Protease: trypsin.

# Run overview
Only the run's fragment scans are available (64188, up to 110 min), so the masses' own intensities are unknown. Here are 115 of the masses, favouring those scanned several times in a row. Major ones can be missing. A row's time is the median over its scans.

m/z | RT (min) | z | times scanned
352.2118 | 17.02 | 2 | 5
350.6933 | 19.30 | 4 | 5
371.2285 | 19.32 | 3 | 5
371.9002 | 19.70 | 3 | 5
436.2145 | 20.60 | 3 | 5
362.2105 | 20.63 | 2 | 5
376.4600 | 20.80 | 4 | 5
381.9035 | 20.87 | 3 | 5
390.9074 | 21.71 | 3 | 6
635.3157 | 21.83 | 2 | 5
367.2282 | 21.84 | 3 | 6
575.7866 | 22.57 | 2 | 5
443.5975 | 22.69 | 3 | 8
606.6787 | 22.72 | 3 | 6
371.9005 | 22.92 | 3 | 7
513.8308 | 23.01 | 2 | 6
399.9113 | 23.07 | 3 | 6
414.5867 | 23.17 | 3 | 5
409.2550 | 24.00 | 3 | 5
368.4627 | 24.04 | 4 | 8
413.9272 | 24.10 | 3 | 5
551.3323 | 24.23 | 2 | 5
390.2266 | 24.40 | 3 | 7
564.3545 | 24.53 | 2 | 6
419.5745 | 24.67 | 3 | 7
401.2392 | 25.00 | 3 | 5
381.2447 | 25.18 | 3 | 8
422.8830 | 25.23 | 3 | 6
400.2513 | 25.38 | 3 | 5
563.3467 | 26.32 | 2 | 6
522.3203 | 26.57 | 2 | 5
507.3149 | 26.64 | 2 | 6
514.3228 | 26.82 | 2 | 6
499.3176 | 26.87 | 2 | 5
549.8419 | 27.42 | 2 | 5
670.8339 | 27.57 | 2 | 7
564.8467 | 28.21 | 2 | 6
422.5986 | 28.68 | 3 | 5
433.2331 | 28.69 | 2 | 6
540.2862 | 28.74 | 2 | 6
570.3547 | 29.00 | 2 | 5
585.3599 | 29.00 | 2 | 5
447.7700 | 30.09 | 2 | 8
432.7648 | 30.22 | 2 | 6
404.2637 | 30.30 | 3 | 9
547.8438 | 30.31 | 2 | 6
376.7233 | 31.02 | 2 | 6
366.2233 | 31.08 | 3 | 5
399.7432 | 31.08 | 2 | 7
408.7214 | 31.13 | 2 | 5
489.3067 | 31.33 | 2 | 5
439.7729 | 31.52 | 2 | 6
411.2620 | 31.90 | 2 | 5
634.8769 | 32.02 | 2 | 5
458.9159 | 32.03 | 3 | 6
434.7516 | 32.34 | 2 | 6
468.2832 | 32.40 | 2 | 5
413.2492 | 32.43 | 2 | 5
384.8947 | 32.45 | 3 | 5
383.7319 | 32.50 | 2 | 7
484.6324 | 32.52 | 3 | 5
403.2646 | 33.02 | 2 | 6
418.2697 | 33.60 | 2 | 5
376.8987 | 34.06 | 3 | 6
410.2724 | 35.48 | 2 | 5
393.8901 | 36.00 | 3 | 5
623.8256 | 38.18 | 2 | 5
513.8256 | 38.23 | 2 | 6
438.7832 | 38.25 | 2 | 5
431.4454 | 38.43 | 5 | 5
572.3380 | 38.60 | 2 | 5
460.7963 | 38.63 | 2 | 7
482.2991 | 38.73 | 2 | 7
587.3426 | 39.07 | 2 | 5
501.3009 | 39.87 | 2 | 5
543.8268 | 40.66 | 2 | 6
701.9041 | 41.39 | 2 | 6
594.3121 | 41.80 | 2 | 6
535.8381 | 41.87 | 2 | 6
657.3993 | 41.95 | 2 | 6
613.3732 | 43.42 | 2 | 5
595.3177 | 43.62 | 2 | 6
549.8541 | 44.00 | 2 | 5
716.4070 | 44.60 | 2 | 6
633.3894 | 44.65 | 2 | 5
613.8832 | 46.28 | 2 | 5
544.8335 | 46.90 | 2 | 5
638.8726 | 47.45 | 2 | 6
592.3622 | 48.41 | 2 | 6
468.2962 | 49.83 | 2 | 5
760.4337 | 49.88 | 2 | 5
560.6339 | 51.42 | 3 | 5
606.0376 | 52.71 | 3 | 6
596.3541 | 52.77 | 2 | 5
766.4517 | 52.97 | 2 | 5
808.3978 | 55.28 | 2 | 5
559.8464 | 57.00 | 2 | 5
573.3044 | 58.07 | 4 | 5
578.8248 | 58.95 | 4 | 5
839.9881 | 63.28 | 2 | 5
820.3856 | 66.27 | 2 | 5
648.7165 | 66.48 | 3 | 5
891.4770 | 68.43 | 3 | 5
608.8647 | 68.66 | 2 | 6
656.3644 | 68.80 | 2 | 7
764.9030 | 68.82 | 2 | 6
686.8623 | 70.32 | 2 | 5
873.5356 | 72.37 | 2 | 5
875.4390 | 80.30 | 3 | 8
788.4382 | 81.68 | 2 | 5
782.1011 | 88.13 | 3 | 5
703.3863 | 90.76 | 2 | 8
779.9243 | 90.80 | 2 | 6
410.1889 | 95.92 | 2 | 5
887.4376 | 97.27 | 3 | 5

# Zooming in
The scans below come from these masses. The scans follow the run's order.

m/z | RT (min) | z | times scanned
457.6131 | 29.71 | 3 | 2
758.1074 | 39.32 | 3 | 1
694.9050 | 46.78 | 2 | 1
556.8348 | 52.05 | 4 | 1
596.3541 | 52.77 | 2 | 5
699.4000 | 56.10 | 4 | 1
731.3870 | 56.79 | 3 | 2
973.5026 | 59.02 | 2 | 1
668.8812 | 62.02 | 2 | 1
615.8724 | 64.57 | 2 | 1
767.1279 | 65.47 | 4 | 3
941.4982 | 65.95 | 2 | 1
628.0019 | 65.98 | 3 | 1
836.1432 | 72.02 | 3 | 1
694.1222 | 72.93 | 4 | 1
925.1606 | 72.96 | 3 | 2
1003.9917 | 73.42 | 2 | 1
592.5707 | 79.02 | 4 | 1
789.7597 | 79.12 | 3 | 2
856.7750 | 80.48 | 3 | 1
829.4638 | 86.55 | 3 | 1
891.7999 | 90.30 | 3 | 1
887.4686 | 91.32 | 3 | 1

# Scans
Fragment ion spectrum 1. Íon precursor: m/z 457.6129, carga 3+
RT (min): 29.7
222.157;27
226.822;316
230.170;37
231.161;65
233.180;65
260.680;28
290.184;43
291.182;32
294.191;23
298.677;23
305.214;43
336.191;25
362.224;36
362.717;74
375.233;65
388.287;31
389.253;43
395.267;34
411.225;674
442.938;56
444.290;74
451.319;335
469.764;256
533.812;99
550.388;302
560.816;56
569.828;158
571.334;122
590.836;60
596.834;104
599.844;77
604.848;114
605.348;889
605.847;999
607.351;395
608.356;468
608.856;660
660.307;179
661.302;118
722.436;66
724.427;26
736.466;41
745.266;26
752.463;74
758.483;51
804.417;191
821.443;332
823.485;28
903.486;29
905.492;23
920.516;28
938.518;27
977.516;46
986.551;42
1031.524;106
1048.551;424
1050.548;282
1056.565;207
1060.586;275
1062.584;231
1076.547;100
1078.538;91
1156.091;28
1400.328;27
Call: (tmtpro)-RSTGDVK(tmtpro)
How sure: 0.95
Fragment matches:
222.157;27 unknown
226.822;316 unknown
230.170;37 unknown
231.161;65 b1++
233.180;65 unknown
260.680;28 unknown
290.184;43 unknown
291.182;32 unknown
294.191;23 unknown
298.677;23 unknown
305.214;43 intact tag
336.191;25 unknown
362.224;36 unknown
362.717;74 unknown
375.233;65 unknown
388.287;31 unknown
389.253;43 unknown
395.267;34 unknown
411.225;674 b5++
442.938;56 unknown
444.290;74 unknown
451.319;335 y1
469.764;256 unknown
533.812;99 unknown
550.388;302 y2
560.816;56 unknown
569.828;158 unknown
571.334;122 unknown
590.836;60 unknown
596.834;104 unknown
599.844;77 unknown
604.848;114 unknown
605.348;889 unknown
605.847;999 unknown
607.351;395 unknown
608.356;468 unknown
608.856;660 unknown
660.307;179 unknown
661.302;118 unknown
722.436;66 y4
724.427;26 unknown
736.466;41 unknown
745.266;26 unknown
752.463;74 unknown
758.483;51 unknown
804.417;191 b5-NH3
821.443;332 b5
823.485;28 y5
903.486;29 b6-NH3
905.492;23 unknown
920.516;28 b6
938.518;27 unknown
977.516;46 unknown
986.551;42 unknown
1031.524;106 unknown
1048.551;424 unknown
1050.548;282 unknown
1056.565;207 unknown
1060.586;275 unknown
1062.584;231 unknown
1076.547;100 unknown
1078.538;91 unknown
1156.091;28 unknown
1400.328;27 unknown

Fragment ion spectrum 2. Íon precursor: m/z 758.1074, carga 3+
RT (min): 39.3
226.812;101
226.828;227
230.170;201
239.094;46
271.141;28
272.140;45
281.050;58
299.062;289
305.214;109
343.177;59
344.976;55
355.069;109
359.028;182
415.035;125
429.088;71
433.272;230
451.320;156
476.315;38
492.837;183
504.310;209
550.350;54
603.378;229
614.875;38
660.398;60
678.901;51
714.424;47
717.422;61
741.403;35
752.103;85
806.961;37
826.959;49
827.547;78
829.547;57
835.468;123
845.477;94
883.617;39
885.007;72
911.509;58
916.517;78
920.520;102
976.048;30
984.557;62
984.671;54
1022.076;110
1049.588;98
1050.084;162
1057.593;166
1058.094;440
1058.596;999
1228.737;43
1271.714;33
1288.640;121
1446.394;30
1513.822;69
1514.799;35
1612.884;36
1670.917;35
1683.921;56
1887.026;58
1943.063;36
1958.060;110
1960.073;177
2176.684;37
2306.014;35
Call: (tmtpro)-QAVGGQAQEDTK(tmtpro)K(tmtpro)
How sure: 0.99
Fragment matches:
226.812;101 unknown
226.828;227 unknown
230.170;201 unknown
239.094;46 unknown
271.141;28 unknown
272.140;45 unknown
281.050;58 unknown
299.062;289 unknown
305.214;109 intact tag
343.177;59 unknown
344.976;55 unknown
355.069;109 unknown
359.028;182 unknown
415.035;125 unknown
429.088;71 unknown
433.272;230 b1
451.320;156 y1
476.315;38 a2
492.837;183 y3++
504.310;209 b2
550.350;54 y4++
603.378;229 b3
614.875;38 y5++
660.398;60 b4
678.901;51 y6++
714.424;47 y7++
717.422;61 b5
741.403;35 unknown
752.103;85 p-H2O+++
806.961;37 y9++
826.959;49 y10-NH3++
827.547;78 unknown
829.547;57 unknown
835.468;123 y10++
845.477;94 b6
883.617;39 y2
885.007;72 y11++
911.509;58 b12++
916.517;78 b7
920.520;102 y12++
976.048;30 unknown
984.557;62 unknown
984.671;54 y3
1022.076;110 unknown
1049.588;98 unknown
1050.084;162 unknown
1057.593;166 unknown
1058.094;440 unknown
1058.596;999 unknown
1228.737;43 y5
1271.714;33 unknown
1288.640;121 b10
1446.394;30 unknown
1513.822;69 unknown
1514.799;35 unknown
1612.884;36 unknown
1670.917;35 unknown
1683.921;56 unknown
1887.026;58 unknown
1943.063;36 unknown
1958.060;110 unknown
1960.073;177 unknown
2176.684;37 unknown
2306.014;35 unknown

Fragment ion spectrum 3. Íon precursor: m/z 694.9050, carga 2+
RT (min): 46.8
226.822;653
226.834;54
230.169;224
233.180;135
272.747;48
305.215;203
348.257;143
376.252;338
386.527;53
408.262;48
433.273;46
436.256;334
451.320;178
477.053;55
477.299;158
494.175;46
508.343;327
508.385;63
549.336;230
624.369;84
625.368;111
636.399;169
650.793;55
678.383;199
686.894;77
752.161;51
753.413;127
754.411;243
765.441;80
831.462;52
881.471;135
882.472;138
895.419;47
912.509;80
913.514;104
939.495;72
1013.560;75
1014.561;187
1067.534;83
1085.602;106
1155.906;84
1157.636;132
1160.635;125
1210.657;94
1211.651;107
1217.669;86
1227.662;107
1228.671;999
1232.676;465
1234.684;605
Call: (tmtpro)-ATFEQGK(tmtpro)
How sure: 0.99
Fragment matches:
226.822;653 unknown
226.834;54 unknown
230.169;224 unknown
233.180;135 unknown
272.747;48 unknown
305.215;203 intact tag
348.257;143 a1
376.252;338 b1
386.527;53 unknown
408.262;48 unknown
433.273;46 unknown
436.256;334 unknown
451.320;178 y1
477.053;55 unknown
477.299;158 b2
494.175;46 unknown
508.343;327 y2
508.385;63 unknown
549.336;230 unknown
624.369;84 b3
625.368;111 unknown
636.399;169 y3
650.793;55 unknown
678.383;199 unknown
686.894;77 unknown
752.161;51 unknown
753.413;127 b4
754.411;243 unknown
765.441;80 y4
831.462;52 unknown
881.471;135 b5
882.472;138 b5 iso1
895.419;47 unknown
912.509;80 y5
913.514;104 unknown
939.495;72 unknown
1013.560;75 y6
1014.561;187 unknown
1067.534;83 unknown
1085.602;106 unknown
1155.906;84 unknown
1157.636;132 unknown
1160.635;125 unknown
1210.657;94 unknown
1211.651;107 unknown
1217.669;86 unknown
1227.662;107 unknown
1228.671;999 unknown
1232.676;465 unknown
1234.684;605 unknown

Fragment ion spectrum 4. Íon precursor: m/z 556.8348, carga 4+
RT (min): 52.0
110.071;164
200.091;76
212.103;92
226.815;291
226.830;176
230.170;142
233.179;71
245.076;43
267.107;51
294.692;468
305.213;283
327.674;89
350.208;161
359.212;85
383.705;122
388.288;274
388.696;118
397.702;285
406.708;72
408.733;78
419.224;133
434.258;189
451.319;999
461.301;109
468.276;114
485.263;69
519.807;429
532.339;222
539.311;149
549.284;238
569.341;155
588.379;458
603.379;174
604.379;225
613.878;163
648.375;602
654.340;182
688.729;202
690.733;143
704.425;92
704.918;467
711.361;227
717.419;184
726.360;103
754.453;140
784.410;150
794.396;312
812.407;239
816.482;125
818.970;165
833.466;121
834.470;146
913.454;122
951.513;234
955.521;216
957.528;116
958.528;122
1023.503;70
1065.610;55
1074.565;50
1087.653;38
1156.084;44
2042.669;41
Call: (tmtpro)-EN(deam)GK(tmtpro)VTGIVEHK(tmtpro)
How sure: 0.99
Fragment matches:
110.071;164 imm(H)
200.091;76 unknown
212.103;92 unknown
226.815;291 unknown
226.830;176 unknown
230.170;142 unknown
233.179;71 unknown
245.076;43 unknown
267.107;51 internal EH
294.692;468 y2++
305.213;283 intact tag
327.674;89 unknown
350.208;161 y3-H2O++
359.212;85 y3++
383.705;122 unknown
388.288;274 unknown
388.696;118 unknown
397.702;285 unknown
406.708;72 unknown
408.733;78 unknown
419.224;133 unknown
434.258;189 b1
451.319;999 y1
461.301;109 unknown
468.276;114 unknown
485.263;69 unknown
519.807;429 b4++
532.339;222 unknown
539.311;149 unknown
549.284;238 b2
569.341;155 b5++
588.379;458 y2
603.379;174 unknown
604.379;225 unknown
613.878;163 unknown
648.375;602 b7++
654.340;182 unknown
688.729;202 unknown
690.733;143 unknown
704.425;92 internal N(deam)GK(tmtpro)V
704.918;467 b8++
711.361;227 unknown
717.419;184 y3
726.360;103 unknown
754.453;140 b9++
784.410;150 unknown
794.396;312 unknown
812.407;239 unknown
816.482;125 y4
818.970;165 b10++
833.466;121 unknown
834.470;146 unknown
913.454;122 unknown
951.513;234 unknown
955.521;216 unknown
957.528;116 unknown
958.528;122 unknown
1023.503;70 unknown
1065.610;55 unknown
1074.565;50 unknown
1087.653;38 unknown
1156.084;44 unknown
2042.669;41 unknown

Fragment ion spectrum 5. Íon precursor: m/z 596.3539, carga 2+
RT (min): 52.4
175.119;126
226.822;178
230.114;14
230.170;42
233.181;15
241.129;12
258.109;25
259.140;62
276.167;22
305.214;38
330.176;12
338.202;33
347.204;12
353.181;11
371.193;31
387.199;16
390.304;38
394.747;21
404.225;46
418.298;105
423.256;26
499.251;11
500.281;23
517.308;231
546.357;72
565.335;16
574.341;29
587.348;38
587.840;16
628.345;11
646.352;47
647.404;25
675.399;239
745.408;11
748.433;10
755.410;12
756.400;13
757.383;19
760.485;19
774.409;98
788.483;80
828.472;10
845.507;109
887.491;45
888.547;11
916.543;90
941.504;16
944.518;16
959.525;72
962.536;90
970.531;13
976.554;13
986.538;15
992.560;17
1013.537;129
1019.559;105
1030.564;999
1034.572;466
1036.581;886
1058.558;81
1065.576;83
Call: (tmtpro)-LQELGATR
How sure: 0.99
Fragment matches:
175.119;126 y1
226.822;178 unknown
230.114;14 internal GAT
230.170;42 unknown
233.181;15 unknown
241.129;12 unknown
258.109;25 unknown
259.140;62 y2-NH3
276.167;22 y2
305.214;38 intact tag
330.176;12 y3-NH3
338.202;33 unknown
347.204;12 y3
353.181;11 internal QEL-H2O
371.193;31 internal QEL
387.199;16 y4-NH3
390.304;38 a1
394.747;21 unknown
404.225;46 y4
418.298;105 b1
423.256;26 unknown
499.251;11 unknown
500.281;23 y5-NH3
517.308;231 y5
546.357;72 b2
565.335;16 unknown
574.341;29 unknown
587.348;38 p-H2O++
587.840;16 p-NH3++
628.345;11 y6-H2O
646.352;47 y6
647.404;25 a3
675.399;239 b3
745.408;11 unknown
748.433;10 unknown
755.410;12 unknown
756.400;13 y7-H2O
757.383;19 y7-NH3
760.485;19 a4
774.409;98 y7
788.483;80 b4
828.472;10 b5-NH3
845.507;109 b5
887.491;45 unknown
888.547;11 a6
916.543;90 b6
941.504;16 unknown
944.518;16 unknown
959.525;72 unknown
962.536;90 unknown
970.531;13 unknown
976.554;13 unknown
986.538;15 unknown
992.560;17 unknown
1013.537;129 unknown
1019.559;105 unknown
1030.564;999 unknown
1034.572;466 unknown
1036.581;886 unknown
1058.558;81 unknown
1065.576;83 unknown

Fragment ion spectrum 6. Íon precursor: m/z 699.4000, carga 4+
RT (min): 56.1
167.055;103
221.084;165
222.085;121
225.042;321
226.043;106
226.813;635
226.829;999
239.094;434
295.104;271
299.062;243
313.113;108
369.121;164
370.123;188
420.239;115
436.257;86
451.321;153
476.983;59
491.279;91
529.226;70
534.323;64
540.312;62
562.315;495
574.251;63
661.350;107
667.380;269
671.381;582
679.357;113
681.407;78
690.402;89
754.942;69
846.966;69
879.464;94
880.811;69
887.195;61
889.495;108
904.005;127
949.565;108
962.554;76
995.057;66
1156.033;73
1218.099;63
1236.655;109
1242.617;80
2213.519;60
Call: (tmtpro)-ADTSPLVLGQEHK(tmtpro)ETEK(tmtpro)
How sure: 0.90
Fragment matches:
167.055;103 unknown
221.084;165 unknown
222.085;121 unknown
225.042;321 unknown
226.043;106 unknown
226.813;635 unknown
226.829;999 unknown
239.094;434 unknown
295.104;271 unknown
299.062;243 unknown
313.113;108 unknown
369.121;164 unknown
370.123;188 unknown
420.239;115 unknown
436.257;86 unknown
451.321;153 y1
476.983;59 unknown
491.279;91 b2
529.226;70 unknown
534.323;64 unknown
540.312;62 unknown
562.315;495 unknown
574.251;63 unknown
661.350;107 b4-H2O
667.380;269 unknown
671.381;582 unknown
679.357;113 b4
681.407;78 y3
690.402;89 y6++
754.942;69 y7++
846.966;69 unknown
879.464;94 unknown
880.811;69 unknown
887.195;61 unknown
889.495;108 b6
904.005;127 y10++
949.565;108 unknown
962.554;76 unknown
995.057;66 unknown
1156.033;73 unknown
1218.099;63 unknown
1236.655;109 unknown
1242.617;80 unknown
2213.519;60 unknown

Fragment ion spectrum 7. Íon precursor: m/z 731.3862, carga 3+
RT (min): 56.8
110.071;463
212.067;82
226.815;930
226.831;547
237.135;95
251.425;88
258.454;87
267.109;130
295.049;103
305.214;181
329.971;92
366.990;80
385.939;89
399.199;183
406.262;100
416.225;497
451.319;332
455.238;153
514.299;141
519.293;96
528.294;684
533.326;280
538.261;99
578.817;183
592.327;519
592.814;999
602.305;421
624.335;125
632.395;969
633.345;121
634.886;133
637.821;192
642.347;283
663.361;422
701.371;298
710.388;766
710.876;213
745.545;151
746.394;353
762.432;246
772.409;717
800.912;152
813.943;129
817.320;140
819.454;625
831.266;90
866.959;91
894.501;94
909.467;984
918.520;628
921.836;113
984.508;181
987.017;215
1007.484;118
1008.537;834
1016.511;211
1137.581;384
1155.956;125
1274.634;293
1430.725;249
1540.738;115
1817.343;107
Call: (tmtpro)-TADAVGVHEVHAVWPGSR
How sure: 0.99
Fragment matches:
110.071;463 imm(H)
212.067;82 unknown
226.815;930 unknown
226.831;547 unknown
237.135;95 internal VH
251.425;88 unknown
258.454;87 unknown
267.109;130 internal HE
295.049;103 unknown
305.214;181 intact tag
329.971;92 unknown
366.990;80 unknown
385.939;89 unknown
399.199;183 y4-NH3
406.262;100 b1
416.225;497 y4
451.319;332 unknown
455.238;153 y8++
514.299;141 unknown
519.293;96 b8-H2O++
528.294;684 b8++
533.326;280 unknown
538.261;99 unknown
578.817;183 unknown
592.327;519 b3
592.814;999 b9++
602.305;421 y5
624.335;125 unknown
632.395;969 unknown
633.345;121 b10-H2O++
634.886;133 unknown
637.821;192 y11++
642.347;283 b10++
663.361;422 b4
701.371;298 y6
710.388;766 unknown
710.876;213 b11++
745.545;151 unknown
746.394;353 b12++
762.432;246 b5
772.409;717 y7
800.912;152 y15++
813.943;129 unknown
817.320;140 unknown
819.454;625 b6
831.266;90 unknown
866.959;91 unknown
894.501;94 unknown
909.467;984 y8
918.520;628 b7
921.836;113 unknown
984.508;181 unknown
987.017;215 unknown
1007.484;118 unknown
1008.537;834 y9
1016.511;211 unknown
1137.581;384 y10
1155.956;125 unknown
1274.634;293 y11
1430.725;249 y13
1540.738;115 unknown
1817.343;107 unknown

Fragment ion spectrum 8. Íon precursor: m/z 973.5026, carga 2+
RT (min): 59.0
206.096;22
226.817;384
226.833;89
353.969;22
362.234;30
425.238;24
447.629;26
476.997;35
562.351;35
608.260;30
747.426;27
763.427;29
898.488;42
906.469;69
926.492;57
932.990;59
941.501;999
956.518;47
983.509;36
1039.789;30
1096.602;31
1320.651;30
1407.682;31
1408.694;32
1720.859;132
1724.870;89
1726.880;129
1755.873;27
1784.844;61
Call: (tmtpro)-GLSSNYGLGTQEM(ox)LR
How sure: 0.90
Fragment matches:
206.096;22 unknown
226.817;384 unknown
226.833;89 unknown
353.969;22 unknown
362.234;30 b1
425.238;24 unknown
447.629;26 unknown
476.997;35 unknown
562.351;35 b3
608.260;30 unknown
747.426;27 unknown
763.427;29 b5
898.488;42 unknown
906.469;69 unknown
926.492;57 b6
932.990;59 unknown
941.501;999 p-CH4SO++
956.518;47 y9-CH4SO
983.509;36 b7
1039.789;30 unknown
1096.602;31 b8
1320.651;30 y12-CH4SO
1407.682;31 y13-CH4SO
1408.694;32 y13-CH4SO iso1
1720.859;132 unknown
1724.870;89 unknown
1726.880;129 unknown
1755.873;27 unknown
1784.844;61 unknown

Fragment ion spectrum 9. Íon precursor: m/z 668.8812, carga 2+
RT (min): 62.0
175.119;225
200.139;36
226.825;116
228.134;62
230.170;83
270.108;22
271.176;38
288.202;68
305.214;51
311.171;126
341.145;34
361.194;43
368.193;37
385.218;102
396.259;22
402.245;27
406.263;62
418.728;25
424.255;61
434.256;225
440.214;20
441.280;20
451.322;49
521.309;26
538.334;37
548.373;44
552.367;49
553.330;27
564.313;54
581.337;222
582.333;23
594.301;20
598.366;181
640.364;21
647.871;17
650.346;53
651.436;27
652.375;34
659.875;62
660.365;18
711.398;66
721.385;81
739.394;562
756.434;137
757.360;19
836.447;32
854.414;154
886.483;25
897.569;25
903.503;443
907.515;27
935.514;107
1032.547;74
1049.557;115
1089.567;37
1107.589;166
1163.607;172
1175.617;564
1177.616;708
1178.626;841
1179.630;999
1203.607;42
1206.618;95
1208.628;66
Call: (tmtpro)-EFSAPVNLR
How sure: 0.99
Fragment matches:
175.119;225 y1
200.139;36 unknown
226.825;116 unknown
228.134;62 unknown
230.170;83 unknown
270.108;22 unknown
271.176;38 y2-NH3
288.202;68 y2
305.214;51 intact tag
311.171;126 internal PVN
341.145;34 unknown
361.194;43 unknown
368.193;37 unknown
385.218;102 y3-NH3
396.259;22 unknown
402.245;27 y3
406.263;62 a1
418.728;25 unknown
424.255;61 internal PVNL
434.256;225 b1
440.214;20 unknown
441.280;20 unknown
451.322;49 unknown
521.309;26 unknown
538.334;37 unknown
548.373;44 unknown
552.367;49 unknown
553.330;27 a2
564.313;54 unknown
581.337;222 unknown
582.333;23 unknown
594.301;20 unknown
598.366;181 y5
640.364;21 a3
647.871;17 unknown
650.346;53 b3-H2O
651.436;27 unknown
652.375;34 y6-NH3
659.875;62 p-H2O++
660.365;18 p-NH3++
711.398;66 a4
721.385;81 b4-H2O
739.394;562 b4
756.434;137 y7
757.360;19 unknown
836.447;32 b5
854.414;154 unknown
886.483;25 y8-NH3
897.569;25 unknown
903.503;443 y8
907.515;27 a6
935.514;107 b6
1032.547;74 unknown
1049.557;115 b7
1089.567;37 unknown
1107.589;166 unknown
1163.607;172 unknown
1175.617;564 unknown
1177.616;708 unknown
1178.626;841 unknown
1179.630;999 unknown
1203.607;42 unknown
1206.618;95 unknown
1208.628;66 unknown

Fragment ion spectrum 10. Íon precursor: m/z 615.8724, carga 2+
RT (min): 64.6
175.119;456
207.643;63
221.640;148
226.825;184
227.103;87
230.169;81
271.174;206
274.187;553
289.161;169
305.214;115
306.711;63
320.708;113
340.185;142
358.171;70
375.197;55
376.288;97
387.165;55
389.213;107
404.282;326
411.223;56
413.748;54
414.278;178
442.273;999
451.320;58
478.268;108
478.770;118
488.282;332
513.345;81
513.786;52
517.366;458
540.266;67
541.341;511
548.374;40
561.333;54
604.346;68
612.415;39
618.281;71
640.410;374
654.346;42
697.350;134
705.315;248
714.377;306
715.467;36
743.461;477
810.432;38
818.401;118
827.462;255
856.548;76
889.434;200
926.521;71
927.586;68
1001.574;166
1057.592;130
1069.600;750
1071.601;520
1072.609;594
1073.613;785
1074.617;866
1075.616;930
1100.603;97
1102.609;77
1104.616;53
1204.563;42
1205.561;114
Call: (tmtpro)-VLPEIAER
How sure: 0.99
Fragment matches:
175.119;456 y1
207.643;63 unknown
221.640;148 unknown
226.825;184 unknown
227.103;87 unknown
230.169;81 unknown
271.174;206 unknown
274.187;553 unknown
289.161;169 unknown
305.214;115 intact tag
306.711;63 unknown
320.708;113 unknown
340.185;142 internal LPE
358.171;70 y3-NH3
375.197;55 y3
376.288;97 a1
387.165;55 unknown
389.213;107 unknown
404.282;326 b1
411.223;56 internal PEIA
413.748;54 unknown
414.278;178 unknown
442.273;999 unknown
451.320;58 unknown
478.268;108 unknown
478.770;118 unknown
488.282;332 y4
513.345;81 unknown
513.786;52 unknown
517.366;458 b2
540.266;67 internal PEIAE
541.341;511 unknown
548.374;40 unknown
561.333;54 unknown
604.346;68 unknown
612.415;39 unknown
618.281;71 unknown
640.410;374 unknown
654.346;42 unknown
697.350;134 y6-NH3
705.315;248 unknown
714.377;306 y6
715.467;36 a4
743.461;477 b4
810.432;38 y7-NH3
818.401;118 unknown
827.462;255 y7
856.548;76 b5
889.434;200 unknown
926.521;71 unknown
927.586;68 b6
1001.574;166 unknown
1057.592;130 unknown
1069.600;750 unknown
1071.601;520 unknown
1072.609;594 unknown
1073.613;785 unknown
1074.617;866 unknown
1075.616;930 unknown
1100.603;97 unknown
1102.609;77 unknown
1104.616;53 unknown
1204.563;42 unknown
1205.561;114 unknown
Looks chimeric with: (tmtpro)-HVVWEALSNDDVR, charge 3, m/z 615.33; its peaks: y2 = 274.187 | y3 = 389.213 | b2 = 541.341 | y5 = 618.281 | b3 = 640.410 | y6 = 705.315 | y7 = 818.401 | y8 = 889.434 | y10 = 1204.563

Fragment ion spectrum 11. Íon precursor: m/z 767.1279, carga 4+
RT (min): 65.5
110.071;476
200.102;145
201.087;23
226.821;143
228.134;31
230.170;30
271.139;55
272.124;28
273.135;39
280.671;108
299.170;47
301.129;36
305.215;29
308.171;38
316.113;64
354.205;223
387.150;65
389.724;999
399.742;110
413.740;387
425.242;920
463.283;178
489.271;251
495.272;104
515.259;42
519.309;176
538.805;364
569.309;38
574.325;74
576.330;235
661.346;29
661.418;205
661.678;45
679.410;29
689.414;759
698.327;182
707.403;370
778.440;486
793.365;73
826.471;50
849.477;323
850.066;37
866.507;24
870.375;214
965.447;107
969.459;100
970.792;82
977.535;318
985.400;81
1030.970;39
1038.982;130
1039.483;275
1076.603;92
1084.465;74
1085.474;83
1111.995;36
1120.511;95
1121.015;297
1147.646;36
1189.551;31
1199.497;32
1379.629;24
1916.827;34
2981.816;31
Call: no confident match

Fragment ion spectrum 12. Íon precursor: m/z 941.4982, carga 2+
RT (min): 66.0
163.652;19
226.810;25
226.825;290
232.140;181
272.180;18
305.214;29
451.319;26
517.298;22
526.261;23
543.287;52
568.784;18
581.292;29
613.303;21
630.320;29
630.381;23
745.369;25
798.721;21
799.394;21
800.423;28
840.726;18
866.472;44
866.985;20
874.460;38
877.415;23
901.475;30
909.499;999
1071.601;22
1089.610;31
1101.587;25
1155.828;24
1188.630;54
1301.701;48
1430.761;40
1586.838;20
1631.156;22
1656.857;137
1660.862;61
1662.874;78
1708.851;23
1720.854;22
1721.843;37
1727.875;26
Call: (tmtpro)-M(ox)ELSSLTAVSPVDGR
How sure: 0.99
Fragment matches:
163.652;19 unknown
226.810;25 unknown
226.825;290 unknown
232.140;181 y2
272.180;18 unknown
305.214;29 intact tag
451.319;26 unknown
517.298;22 unknown
526.261;23 y5-NH3
543.287;52 y5
568.784;18 unknown
581.292;29 b2
613.303;21 unknown
630.320;29 y6
630.381;23 b3-CH4SO
745.369;25 unknown
798.721;21 unknown
799.394;21 unknown
800.423;28 y8
840.726;18 unknown
866.472;44 unknown
866.985;20 unknown
874.460;38 unknown
877.415;23 unknown
901.475;30 y9
909.499;999 p-CH4SO++
1071.601;22 unknown
1089.610;31 b8-CH4SO
1101.587;25 y11
1155.828;24 unknown
1188.630;54 y12
1301.701;48 y13
1430.761;40 y14
1586.838;20 unknown
1631.156;22 unknown
1656.857;137 unknown
1660.862;61 unknown
1662.874;78 unknown
1708.851;23 unknown
1720.854;22 unknown
1721.843;37 unknown
1727.875;26 unknown

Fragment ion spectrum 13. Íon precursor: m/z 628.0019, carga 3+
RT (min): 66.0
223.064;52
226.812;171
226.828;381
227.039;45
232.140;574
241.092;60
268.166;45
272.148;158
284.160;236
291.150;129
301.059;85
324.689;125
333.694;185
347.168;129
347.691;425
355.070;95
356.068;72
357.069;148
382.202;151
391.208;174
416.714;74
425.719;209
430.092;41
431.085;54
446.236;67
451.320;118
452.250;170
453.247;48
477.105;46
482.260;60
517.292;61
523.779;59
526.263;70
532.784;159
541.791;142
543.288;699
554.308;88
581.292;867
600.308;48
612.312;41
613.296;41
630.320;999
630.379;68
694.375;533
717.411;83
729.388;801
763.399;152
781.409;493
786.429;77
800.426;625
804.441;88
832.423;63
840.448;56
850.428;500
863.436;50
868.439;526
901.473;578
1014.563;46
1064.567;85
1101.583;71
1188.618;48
Same neutral mass as scan 12, in a different charge state and at about the same time. Recurring here: scan 12's b2, y2, y5, y6, y8, y9, y11 and y12.
Call: (tmtpro)-M(ox)ELSSLTAVSPVDGR
How sure: 0.99
Fragment matches:
223.064;52 unknown
226.812;171 unknown
226.828;381 unknown
227.039;45 unknown
232.140;574 y2
241.092;60 unknown
268.166;45 unknown
272.148;158 y5++
284.160;236 internal VSP
291.150;129 unknown
301.059;85 unknown
324.689;125 unknown
333.694;185 unknown
347.168;129 y3
347.691;425 unknown
355.070;95 unknown
356.068;72 unknown
357.069;148 unknown
382.202;151 unknown
391.208;174 unknown
416.714;74 unknown
425.719;209 unknown
430.092;41 unknown
431.085;54 unknown
446.236;67 y4
451.320;118 unknown
452.250;170 b1
453.247;48 unknown
477.105;46 unknown
482.260;60 unknown
517.292;61 b2-CH4SO
523.779;59 unknown
526.263;70 y5-NH3
532.784;159 unknown
541.791;142 unknown
543.288;699 y5
554.308;88 unknown
581.292;867 b2
600.308;48 unknown
612.312;41 y6-H2O
613.296;41 y6-NH3
630.320;999 y6
630.379;68 b3-CH4SO
694.375;533 b3
717.411;83 b4-CH4SO
729.388;801 y7
763.399;152 b4-H2O
781.409;493 b4
786.429;77 unknown
800.426;625 y8
804.441;88 b5-CH4SO
832.423;63 unknown
840.448;56 a5
850.428;500 b5-H2O
863.436;50 unknown
868.439;526 b5
901.473;578 y9
1014.563;46 y10
1064.567;85 b7-H2O
1101.583;71 y11
1188.618;48 y12

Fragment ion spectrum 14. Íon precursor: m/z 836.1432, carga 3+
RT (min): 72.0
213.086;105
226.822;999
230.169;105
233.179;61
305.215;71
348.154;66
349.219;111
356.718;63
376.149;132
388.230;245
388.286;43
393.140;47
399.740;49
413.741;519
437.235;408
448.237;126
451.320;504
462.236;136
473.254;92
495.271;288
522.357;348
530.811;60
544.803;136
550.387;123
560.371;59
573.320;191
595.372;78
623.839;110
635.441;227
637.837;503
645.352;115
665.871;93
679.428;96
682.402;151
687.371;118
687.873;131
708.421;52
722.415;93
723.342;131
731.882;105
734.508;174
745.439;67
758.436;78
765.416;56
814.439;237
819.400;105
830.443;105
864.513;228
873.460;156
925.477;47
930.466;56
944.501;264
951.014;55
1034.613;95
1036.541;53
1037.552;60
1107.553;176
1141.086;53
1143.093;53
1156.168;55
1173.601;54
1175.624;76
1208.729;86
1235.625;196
Call: (tmtpro)-VVGHEYVGEVVGIGQEVK(tmtpro)
How sure: 0.99
Fragment matches:
213.086;105 unknown
226.822;999 unknown
230.169;105 unknown
233.179;61 unknown
305.215;71 intact tag
348.154;66 unknown
349.219;111 b4++
356.718;63 unknown
376.149;132 unknown
388.230;245 unknown
388.286;43 unknown
393.140;47 unknown
399.740;49 unknown
413.741;519 b5++
437.235;408 unknown
448.237;126 unknown
451.320;504 y1
462.236;136 unknown
473.254;92 unknown
495.271;288 b6++
522.357;348 unknown
530.811;60 unknown
544.803;136 b7++
550.387;123 y2
560.371;59 b3
573.320;191 b8++
595.372;78 unknown
623.839;110 unknown
635.441;227 unknown
637.837;503 b9++
645.352;115 unknown
665.871;93 unknown
679.428;96 y3
682.402;151 unknown
687.371;118 b10++
687.873;131 b10++ iso1
708.421;52 unknown
722.415;93 unknown
723.342;131 unknown
731.882;105 unknown
734.508;174 unknown
745.439;67 unknown
758.436;78 unknown
765.416;56 b12++
814.439;237 unknown
819.400;105 unknown
830.443;105 unknown
864.513;228 y5
873.460;156 unknown
925.477;47 unknown
930.466;56 unknown
944.501;264 unknown
951.014;55 unknown
1034.613;95 y7
1036.541;53 unknown
1037.552;60 unknown
1107.553;176 unknown
1141.086;53 unknown
1143.093;53 unknown
1156.168;55 unknown
1173.601;54 unknown
1175.624;76 unknown
1208.729;86 unknown
1235.625;196 unknown

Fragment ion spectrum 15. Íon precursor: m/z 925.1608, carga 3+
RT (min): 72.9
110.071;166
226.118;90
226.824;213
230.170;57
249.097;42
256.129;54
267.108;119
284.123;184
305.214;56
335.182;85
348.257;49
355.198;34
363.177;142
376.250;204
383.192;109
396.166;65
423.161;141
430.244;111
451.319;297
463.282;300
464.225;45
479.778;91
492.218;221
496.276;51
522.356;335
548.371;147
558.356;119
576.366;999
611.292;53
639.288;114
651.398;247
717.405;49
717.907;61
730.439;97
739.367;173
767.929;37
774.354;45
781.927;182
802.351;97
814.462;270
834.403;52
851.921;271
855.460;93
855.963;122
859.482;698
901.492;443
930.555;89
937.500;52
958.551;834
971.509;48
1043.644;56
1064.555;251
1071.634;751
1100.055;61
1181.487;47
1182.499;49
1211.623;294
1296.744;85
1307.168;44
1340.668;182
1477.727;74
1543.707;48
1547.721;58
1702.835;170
Call: (tmtpro)-ASLPGEVIPQHEFYSYEAK(tmtpro)
How sure: 0.99
Fragment matches:
110.071;166 imm(H)
226.118;90 internal PQ
226.824;213 unknown
230.170;57 unknown
249.097;42 internal HE-H2O
256.129;54 unknown
267.108;119 internal HE
284.123;184 internal PGE
305.214;56 intact tag
335.182;85 unknown
348.257;49 a1
355.198;34 internal SLPG
363.177;142 internal PQH
376.250;204 b1
383.192;109 internal PGEV
396.166;65 unknown
423.161;141 unknown
430.244;111 unknown
451.319;297 y1
463.282;300 b2
464.225;45 unknown
479.778;91 unknown
492.218;221 internal PQHE
496.276;51 internal PGEVI
522.356;335 y2
548.371;147 a3
558.356;119 b3-H2O
576.366;999 b3
611.292;53 unknown
639.288;114 internal PQHEF
651.398;247 y3
717.405;49 b11++
717.907;61 b11++ iso1
730.439;97 b5
739.367;173 y9++
767.929;37 unknown
774.354;45 unknown
781.927;182 b12++
802.351;97 internal PQHEFY
814.462;270 y4
834.403;52 unknown
851.921;271 y11++
855.460;93 b13++
855.963;122 b13++ iso1
859.482;698 b6
901.492;443 y5
930.555;89 a7
937.500;52 unknown
958.551;834 b7
971.509;48 b15-H2O++
1043.644;56 a8
1064.555;251 y6
1071.634;751 b8
1100.055;61 unknown
1181.487;47 unknown
1182.499;49 unknown
1211.623;294 y7
1296.744;85 b10
1307.168;44 unknown
1340.668;182 y8
1477.727;74 y9
1543.707;48 unknown
1547.721;58 unknown
1702.835;170 y11

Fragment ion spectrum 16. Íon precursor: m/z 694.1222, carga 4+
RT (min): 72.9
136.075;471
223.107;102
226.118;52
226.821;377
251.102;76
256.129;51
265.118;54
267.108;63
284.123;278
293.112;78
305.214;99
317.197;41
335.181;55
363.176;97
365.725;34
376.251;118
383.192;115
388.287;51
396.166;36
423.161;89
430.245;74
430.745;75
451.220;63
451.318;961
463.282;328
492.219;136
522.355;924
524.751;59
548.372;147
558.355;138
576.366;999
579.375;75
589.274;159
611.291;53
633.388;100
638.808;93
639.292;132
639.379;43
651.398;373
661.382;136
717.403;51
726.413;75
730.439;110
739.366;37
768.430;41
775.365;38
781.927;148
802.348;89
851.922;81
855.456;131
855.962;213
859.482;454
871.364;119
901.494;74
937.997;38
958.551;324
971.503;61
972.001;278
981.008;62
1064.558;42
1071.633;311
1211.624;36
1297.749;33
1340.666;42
Same neutral mass as scan 15, in a different charge state and at about the same time. Recurring here: scan 15's y2, y3, y5, y6, y7, y8, y9++ and y11++.
Call: (tmtpro)-ASLPGEVIPQHEFYSYEAK(tmtpro)
How sure: 0.99
Fragment matches:
136.075;471 imm(Y)
223.107;102 internal YS-CO
226.118;52 internal PQ
226.821;377 unknown
251.102;76 internal YS
256.129;51 unknown
265.118;54 internal YE-CO
267.108;63 internal HE
284.123;278 internal PGE
293.112;78 internal YE
305.214;99 intact tag
317.197;41 y3-H2O++
335.181;55 unknown
363.176;97 internal PQH
365.725;34 unknown
376.251;118 b1
383.192;115 internal PGEV
388.287;51 unknown
396.166;36 unknown
423.161;89 unknown
430.245;74 unknown
430.745;75 unknown
451.220;63 unknown
451.318;961 y1
463.282;328 b2
492.219;136 internal PQHE
522.355;924 y2
524.751;59 unknown
548.372;147 a3
558.355;138 b3-H2O
576.366;999 b3
579.375;75 unknown
589.274;159 unknown
611.291;53 unknown
633.388;100 y3-H2O
638.808;93 unknown
639.292;132 internal PQHEF
639.379;43 unknown
651.398;373 y3
661.382;136 unknown
717.403;51 b11++
726.413;75 unknown
730.439;110 b5
739.366;37 y9++
768.430;41 unknown
775.365;38 unknown
781.927;148 b12++
802.348;89 internal PQHEFY
851.922;81 y11++
855.456;131 b13++
855.962;213 b13++ iso1
859.482;454 b6
871.364;119 unknown
901.494;74 y5
937.997;38 unknown
958.551;324 b7
971.503;61 b15-H2O++
972.001;278 b15-NH3++
981.008;62 unknown
1064.558;42 y6
1071.633;311 b8
1211.624;36 y7
1297.749;33 unknown
1340.666;42 y8

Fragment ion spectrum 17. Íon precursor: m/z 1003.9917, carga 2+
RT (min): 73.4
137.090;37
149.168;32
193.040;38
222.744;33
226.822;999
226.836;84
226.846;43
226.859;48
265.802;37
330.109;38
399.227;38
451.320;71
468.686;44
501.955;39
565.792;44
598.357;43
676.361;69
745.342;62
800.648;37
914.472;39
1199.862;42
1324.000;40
Call: no peptide assigned

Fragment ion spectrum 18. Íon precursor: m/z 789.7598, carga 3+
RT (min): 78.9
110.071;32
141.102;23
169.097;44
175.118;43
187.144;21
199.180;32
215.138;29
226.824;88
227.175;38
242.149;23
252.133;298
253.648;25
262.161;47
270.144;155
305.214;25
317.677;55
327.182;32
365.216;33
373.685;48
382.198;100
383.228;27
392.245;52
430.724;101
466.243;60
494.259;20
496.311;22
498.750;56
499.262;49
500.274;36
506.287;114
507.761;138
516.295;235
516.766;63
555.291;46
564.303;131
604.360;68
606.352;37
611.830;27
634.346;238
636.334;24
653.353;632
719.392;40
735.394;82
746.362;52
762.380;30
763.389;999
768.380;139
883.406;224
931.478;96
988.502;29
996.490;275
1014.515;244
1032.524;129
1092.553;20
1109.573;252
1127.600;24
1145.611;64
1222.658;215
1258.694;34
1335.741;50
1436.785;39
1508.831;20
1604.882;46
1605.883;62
Call: (tmtpro)-SNQEPATILLIDDHPMLR
How sure: 0.99
Fragment matches:
110.071;32 imm(H)
141.102;23 internal PA-CO
169.097;44 internal PA
175.118;43 y1
187.144;21 internal TI-CO
199.180;32 internal IL-CO
215.138;29 internal TI
226.824;88 unknown
227.175;38 internal IL
242.149;23 unknown
252.133;298 internal PAT-H2O
253.648;25 unknown
262.161;47 unknown
270.144;155 internal PAT
305.214;25 intact tag
317.677;55 unknown
327.182;32 y5++
365.216;33 unknown
373.685;48 unknown
382.198;100 unknown
383.228;27 internal PATI
392.245;52 b1
430.724;101 unknown
466.243;60 unknown
494.259;20 unknown
496.311;22 internal PATIL
498.750;56 y8++
499.262;49 unknown
500.274;36 unknown
506.287;114 b2
507.761;138 unknown
516.295;235 y4
516.766;63 unknown
555.291;46 y9++
564.303;131 unknown
604.360;68 unknown
606.352;37 a3
611.830;27 y10++
634.346;238 b3
636.334;24 unknown
653.353;632 y5
719.392;40 unknown
735.394;82 a4
746.362;52 b4-NH3
762.380;30 unknown
763.389;999 b4
768.380;139 y6
883.406;224 y7
931.478;96 b6
988.502;29 unknown
996.490;275 y8
1014.515;244 b7-H2O
1032.524;129 b7
1092.553;20 y9-NH3
1109.573;252 y9
1127.600;24 b8-H2O
1145.611;64 b8
1222.658;215 y10
1258.694;34 b9
1335.741;50 y11
1436.785;39 y12
1508.831;20 unknown
1604.882;46 y14
1605.883;62 y14 iso1

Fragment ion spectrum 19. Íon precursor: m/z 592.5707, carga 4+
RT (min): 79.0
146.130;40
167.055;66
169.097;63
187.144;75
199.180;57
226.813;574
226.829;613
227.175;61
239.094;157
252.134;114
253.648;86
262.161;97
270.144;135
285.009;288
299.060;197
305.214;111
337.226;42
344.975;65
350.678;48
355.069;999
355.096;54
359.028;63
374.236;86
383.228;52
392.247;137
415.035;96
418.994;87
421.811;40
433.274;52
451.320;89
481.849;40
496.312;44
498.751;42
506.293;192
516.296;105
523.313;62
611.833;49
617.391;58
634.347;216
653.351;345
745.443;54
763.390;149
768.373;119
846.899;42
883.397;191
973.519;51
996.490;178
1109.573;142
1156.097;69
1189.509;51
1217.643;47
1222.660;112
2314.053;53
The same neutral mass as scan 18, in a different charge state and at about the same time. The peaks in common include scan 18's y5, y6, y7, y8, y8++, y9, y10 and y10++.
Call: (tmtpro)-SNQEPATILLIDDHPMLR
How sure: 0.99
Fragment matches:
146.130;40 unknown
167.055;66 unknown
169.097;63 unknown
187.144;75 unknown
199.180;57 unknown
226.813;574 unknown
226.829;613 unknown
227.175;61 unknown
239.094;157 unknown
252.134;114 internal PAT-H2O
253.648;86 unknown
262.161;97 unknown
270.144;135 internal PAT
285.009;288 unknown
299.060;197 unknown
305.214;111 intact tag
337.226;42 unknown
344.975;65 unknown
350.678;48 unknown
355.069;999 unknown
355.096;54 unknown
359.028;63 unknown
374.236;86 unknown
383.228;52 internal PATI
392.247;137 b1
415.035;96 unknown
418.994;87 unknown
421.811;40 unknown
433.274;52 unknown
451.320;89 unknown
481.849;40 unknown
496.312;44 internal PATIL
498.751;42 y8++
506.293;192 b2
516.296;105 y4
523.313;62 unknown
611.833;49 y10++
617.391;58 unknown
634.347;216 b3
653.351;345 y5
745.443;54 unknown
763.390;149 b4
768.373;119 y6
846.899;42 unknown
883.397;191 y7
973.519;51 unknown
996.490;178 y8
1109.573;142 y9
1156.097;69 unknown
1189.509;51 unknown
1217.643;47 unknown
1222.660;112 y10
2314.053;53 unknown

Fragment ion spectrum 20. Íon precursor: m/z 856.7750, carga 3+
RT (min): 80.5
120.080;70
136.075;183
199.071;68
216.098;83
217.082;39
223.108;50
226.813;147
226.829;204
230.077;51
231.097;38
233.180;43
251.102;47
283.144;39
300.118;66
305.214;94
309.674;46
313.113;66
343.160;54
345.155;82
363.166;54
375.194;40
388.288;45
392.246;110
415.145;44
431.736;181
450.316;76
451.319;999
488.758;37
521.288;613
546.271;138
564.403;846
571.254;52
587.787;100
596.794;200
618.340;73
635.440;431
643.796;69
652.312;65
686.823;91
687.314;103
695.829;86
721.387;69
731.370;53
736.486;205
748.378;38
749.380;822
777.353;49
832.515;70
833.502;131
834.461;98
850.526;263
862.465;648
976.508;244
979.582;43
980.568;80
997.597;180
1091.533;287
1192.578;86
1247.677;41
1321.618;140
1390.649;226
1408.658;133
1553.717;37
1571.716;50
Call: (tmtpro)-SEPMLNDTESYFNTAIK(tmtpro)
How sure: 0.99
Fragment matches:
120.080;70 imm(F)
136.075;183 imm(Y)
199.071;68 internal DT-H2O
216.098;83 internal NT
217.082;39 internal DT
223.108;50 internal SY-CO
226.813;147 unknown
226.829;204 unknown
230.077;51 internal ND
231.097;38 internal TE
233.180;43 unknown
251.102;47 internal SY
283.144;39 unknown
300.118;66 unknown
305.214;94 intact tag
309.674;46 unknown
313.113;66 unknown
343.160;54 internal LND
345.155;82 internal FNT-H2O
363.166;54 internal FNT
375.194;40 unknown
388.288;45 unknown
392.246;110 b1
415.145;44 unknown
431.736;181 unknown
450.316;76 unknown
451.319;999 y1
488.758;37 unknown
521.288;613 b2
546.271;138 unknown
564.403;846 y2
571.254;52 internal PMLND
587.787;100 unknown
596.794;200 unknown
618.340;73 b3
635.440;431 y3
643.796;69 unknown
652.312;65 unknown
686.823;91 unknown
687.314;103 unknown
695.829;86 unknown
721.387;69 a4
731.370;53 b4-H2O
736.486;205 y4
748.378;38 unknown
749.380;822 b4
777.353;49 unknown
832.515;70 y5-H2O
833.502;131 y5-NH3
834.461;98 unknown
850.526;263 y5
862.465;648 b5
976.508;244 b6
979.582;43 y6-H2O
980.568;80 y6-NH3
997.597;180 y6
1091.533;287 b7
1192.578;86 b8
1247.677;41 unknown
1321.618;140 b9
1390.649;226 b10-H2O
1408.658;133 b10
1553.717;37 b11-H2O
1571.716;50 b11

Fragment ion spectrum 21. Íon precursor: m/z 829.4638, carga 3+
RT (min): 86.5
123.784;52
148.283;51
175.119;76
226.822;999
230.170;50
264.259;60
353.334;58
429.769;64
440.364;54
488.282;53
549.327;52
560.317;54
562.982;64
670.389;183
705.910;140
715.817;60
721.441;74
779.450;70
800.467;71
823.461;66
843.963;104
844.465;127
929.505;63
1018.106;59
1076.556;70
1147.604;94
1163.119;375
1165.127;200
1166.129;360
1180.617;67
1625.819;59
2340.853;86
Call: (tmtpro)-SGK(tmtpro)SELEAFEVALENVR
How sure: 0.90
Fragment matches:
123.784;52 unknown
148.283;51 unknown
175.119;76 y1
226.822;999 unknown
230.170;50 unknown
264.259;60 unknown
353.334;58 unknown
429.769;64 unknown
440.364;54 unknown
488.282;53 unknown
549.327;52 b5++
560.317;54 unknown
562.982;64 unknown
670.389;183 b7++
705.910;140 b8++
715.817;60 unknown
721.441;74 unknown
779.450;70 b9++
800.467;71 y7
823.461;66 p-H2O+++
843.963;104 b10++
844.465;127 b10++ iso1
929.505;63 y8
1018.106;59 unknown
1076.556;70 unknown
1147.604;94 y10
1163.119;375 unknown
1165.127;200 unknown
1166.129;360 unknown
1180.617;67 unknown
1625.819;59 unknown
2340.853;86 unknown

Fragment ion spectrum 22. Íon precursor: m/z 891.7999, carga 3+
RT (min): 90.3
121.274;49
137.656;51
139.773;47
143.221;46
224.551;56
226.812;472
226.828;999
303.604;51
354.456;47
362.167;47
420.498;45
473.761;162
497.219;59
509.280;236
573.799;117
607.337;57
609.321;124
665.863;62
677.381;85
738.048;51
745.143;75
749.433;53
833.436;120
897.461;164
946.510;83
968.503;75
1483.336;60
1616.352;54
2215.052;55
Call: (tmtpro)-NTSPEIAEAIFEVAGYD(-h2o)EK(tmtpro)
How sure: 0.25
Other possibilities: (tmtpro)-NTSPEIAEAIFEVAGYDE(-h2o)K(tmtpro) [0.15]
The site of the modification is ambiguous.
Fragment matches (best match):
121.274;49 unknown
137.656;51 unknown
139.773;47 unknown
143.221;46 unknown
224.551;56 unknown
226.812;472 unknown
226.828;999 unknown
303.604;51 unknown
354.456;47 unknown
362.167;47 unknown
420.498;45 unknown
473.761;162 unknown
497.219;59 unknown
509.280;236 unknown
573.799;117 unknown
607.337;57 b3
609.321;124 unknown
665.863;62 unknown
677.381;85 y3
738.048;51 unknown
745.143;75 unknown
749.433;53 unknown
833.436;120 b5
897.461;164 y5
946.510;83 b6
968.503;75 y6
1483.336;60 unknown
1616.352;54 unknown
2215.052;55 unknown

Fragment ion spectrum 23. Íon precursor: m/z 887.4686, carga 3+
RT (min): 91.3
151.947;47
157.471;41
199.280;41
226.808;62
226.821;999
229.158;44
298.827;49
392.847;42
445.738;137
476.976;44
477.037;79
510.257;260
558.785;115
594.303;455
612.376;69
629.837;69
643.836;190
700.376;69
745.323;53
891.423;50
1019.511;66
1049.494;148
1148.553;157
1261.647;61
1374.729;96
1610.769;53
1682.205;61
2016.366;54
Call: (tmtpro)-IGHYDEPAVLLVGTDMEDLLR
How sure: 0.99
Fragment matches:
151.947;47 unknown
157.471;41 unknown
199.280;41 unknown
226.808;62 unknown
226.821;999 unknown
229.158;44 unknown
298.827;49 unknown
392.847;42 unknown
445.738;137 b5++
476.976;44 unknown
477.037;79 unknown
510.257;260 b6++
558.785;115 b7++
594.303;455 b8++
612.376;69 b3
629.837;69 unknown
643.836;190 b9++
700.376;69 b10++
745.323;53 unknown
891.423;50 y7
1019.511;66 b6
1049.494;148 y9
1148.553;157 y10
1261.647;61 y11
1374.729;96 y12
1610.769;53 unknown
1682.205;61 unknown
2016.366;54 unknown

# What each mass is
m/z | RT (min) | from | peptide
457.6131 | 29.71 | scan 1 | (tmtpro)-RSTGDVK(tmtpro)
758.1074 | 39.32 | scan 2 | (tmtpro)-QAVGGQAQEDTK(tmtpro)K(tmtpro)
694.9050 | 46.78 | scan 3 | (tmtpro)-ATFEQGK(tmtpro)
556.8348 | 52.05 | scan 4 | (tmtpro)-EN(deam)GK(tmtpro)VTGIVEHK(tmtpro)
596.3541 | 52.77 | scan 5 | (tmtpro)-LQELGATR
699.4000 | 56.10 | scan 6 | (tmtpro)-ADTSPLVLGQEHK(tmtpro)ETEK(tmtpro)
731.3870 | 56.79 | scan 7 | (tmtpro)-TADAVGVHEVHAVWPGSR
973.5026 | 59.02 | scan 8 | (tmtpro)-GLSSNYGLGTQEM(ox)LR
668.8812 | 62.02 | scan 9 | (tmtpro)-EFSAPVNLR
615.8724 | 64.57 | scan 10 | (tmtpro)-VLPEIAER
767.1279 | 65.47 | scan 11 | no label
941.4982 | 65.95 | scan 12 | (tmtpro)-M(ox)ELSSLTAVSPVDGR
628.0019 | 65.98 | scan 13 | (tmtpro)-M(ox)ELSSLTAVSPVDGR
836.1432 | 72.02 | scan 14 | (tmtpro)-VVGHEYVGEVVGIGQEVK(tmtpro)
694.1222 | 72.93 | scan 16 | (tmtpro)-ASLPGEVIPQHEFYSYEAK(tmtpro)
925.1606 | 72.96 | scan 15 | (tmtpro)-ASLPGEVIPQHEFYSYEAK(tmtpro)
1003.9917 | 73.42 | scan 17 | no label
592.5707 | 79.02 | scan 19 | (tmtpro)-SNQEPATILLIDDHPMLR
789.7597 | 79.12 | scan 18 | (tmtpro)-SNQEPATILLIDDHPMLR
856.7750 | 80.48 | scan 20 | (tmtpro)-SEPMLNDTESYFNTAIK(tmtpro)
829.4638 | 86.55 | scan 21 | (tmtpro)-SGK(tmtpro)SELEAFEVALENVR
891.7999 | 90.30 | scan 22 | (tmtpro)-NTSPEIAEAIFEVAGYD(-h2o)EK(tmtpro) (only a guess)
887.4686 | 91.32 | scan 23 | (tmtpro)-IGHYDEPAVLLVGTDMEDLLR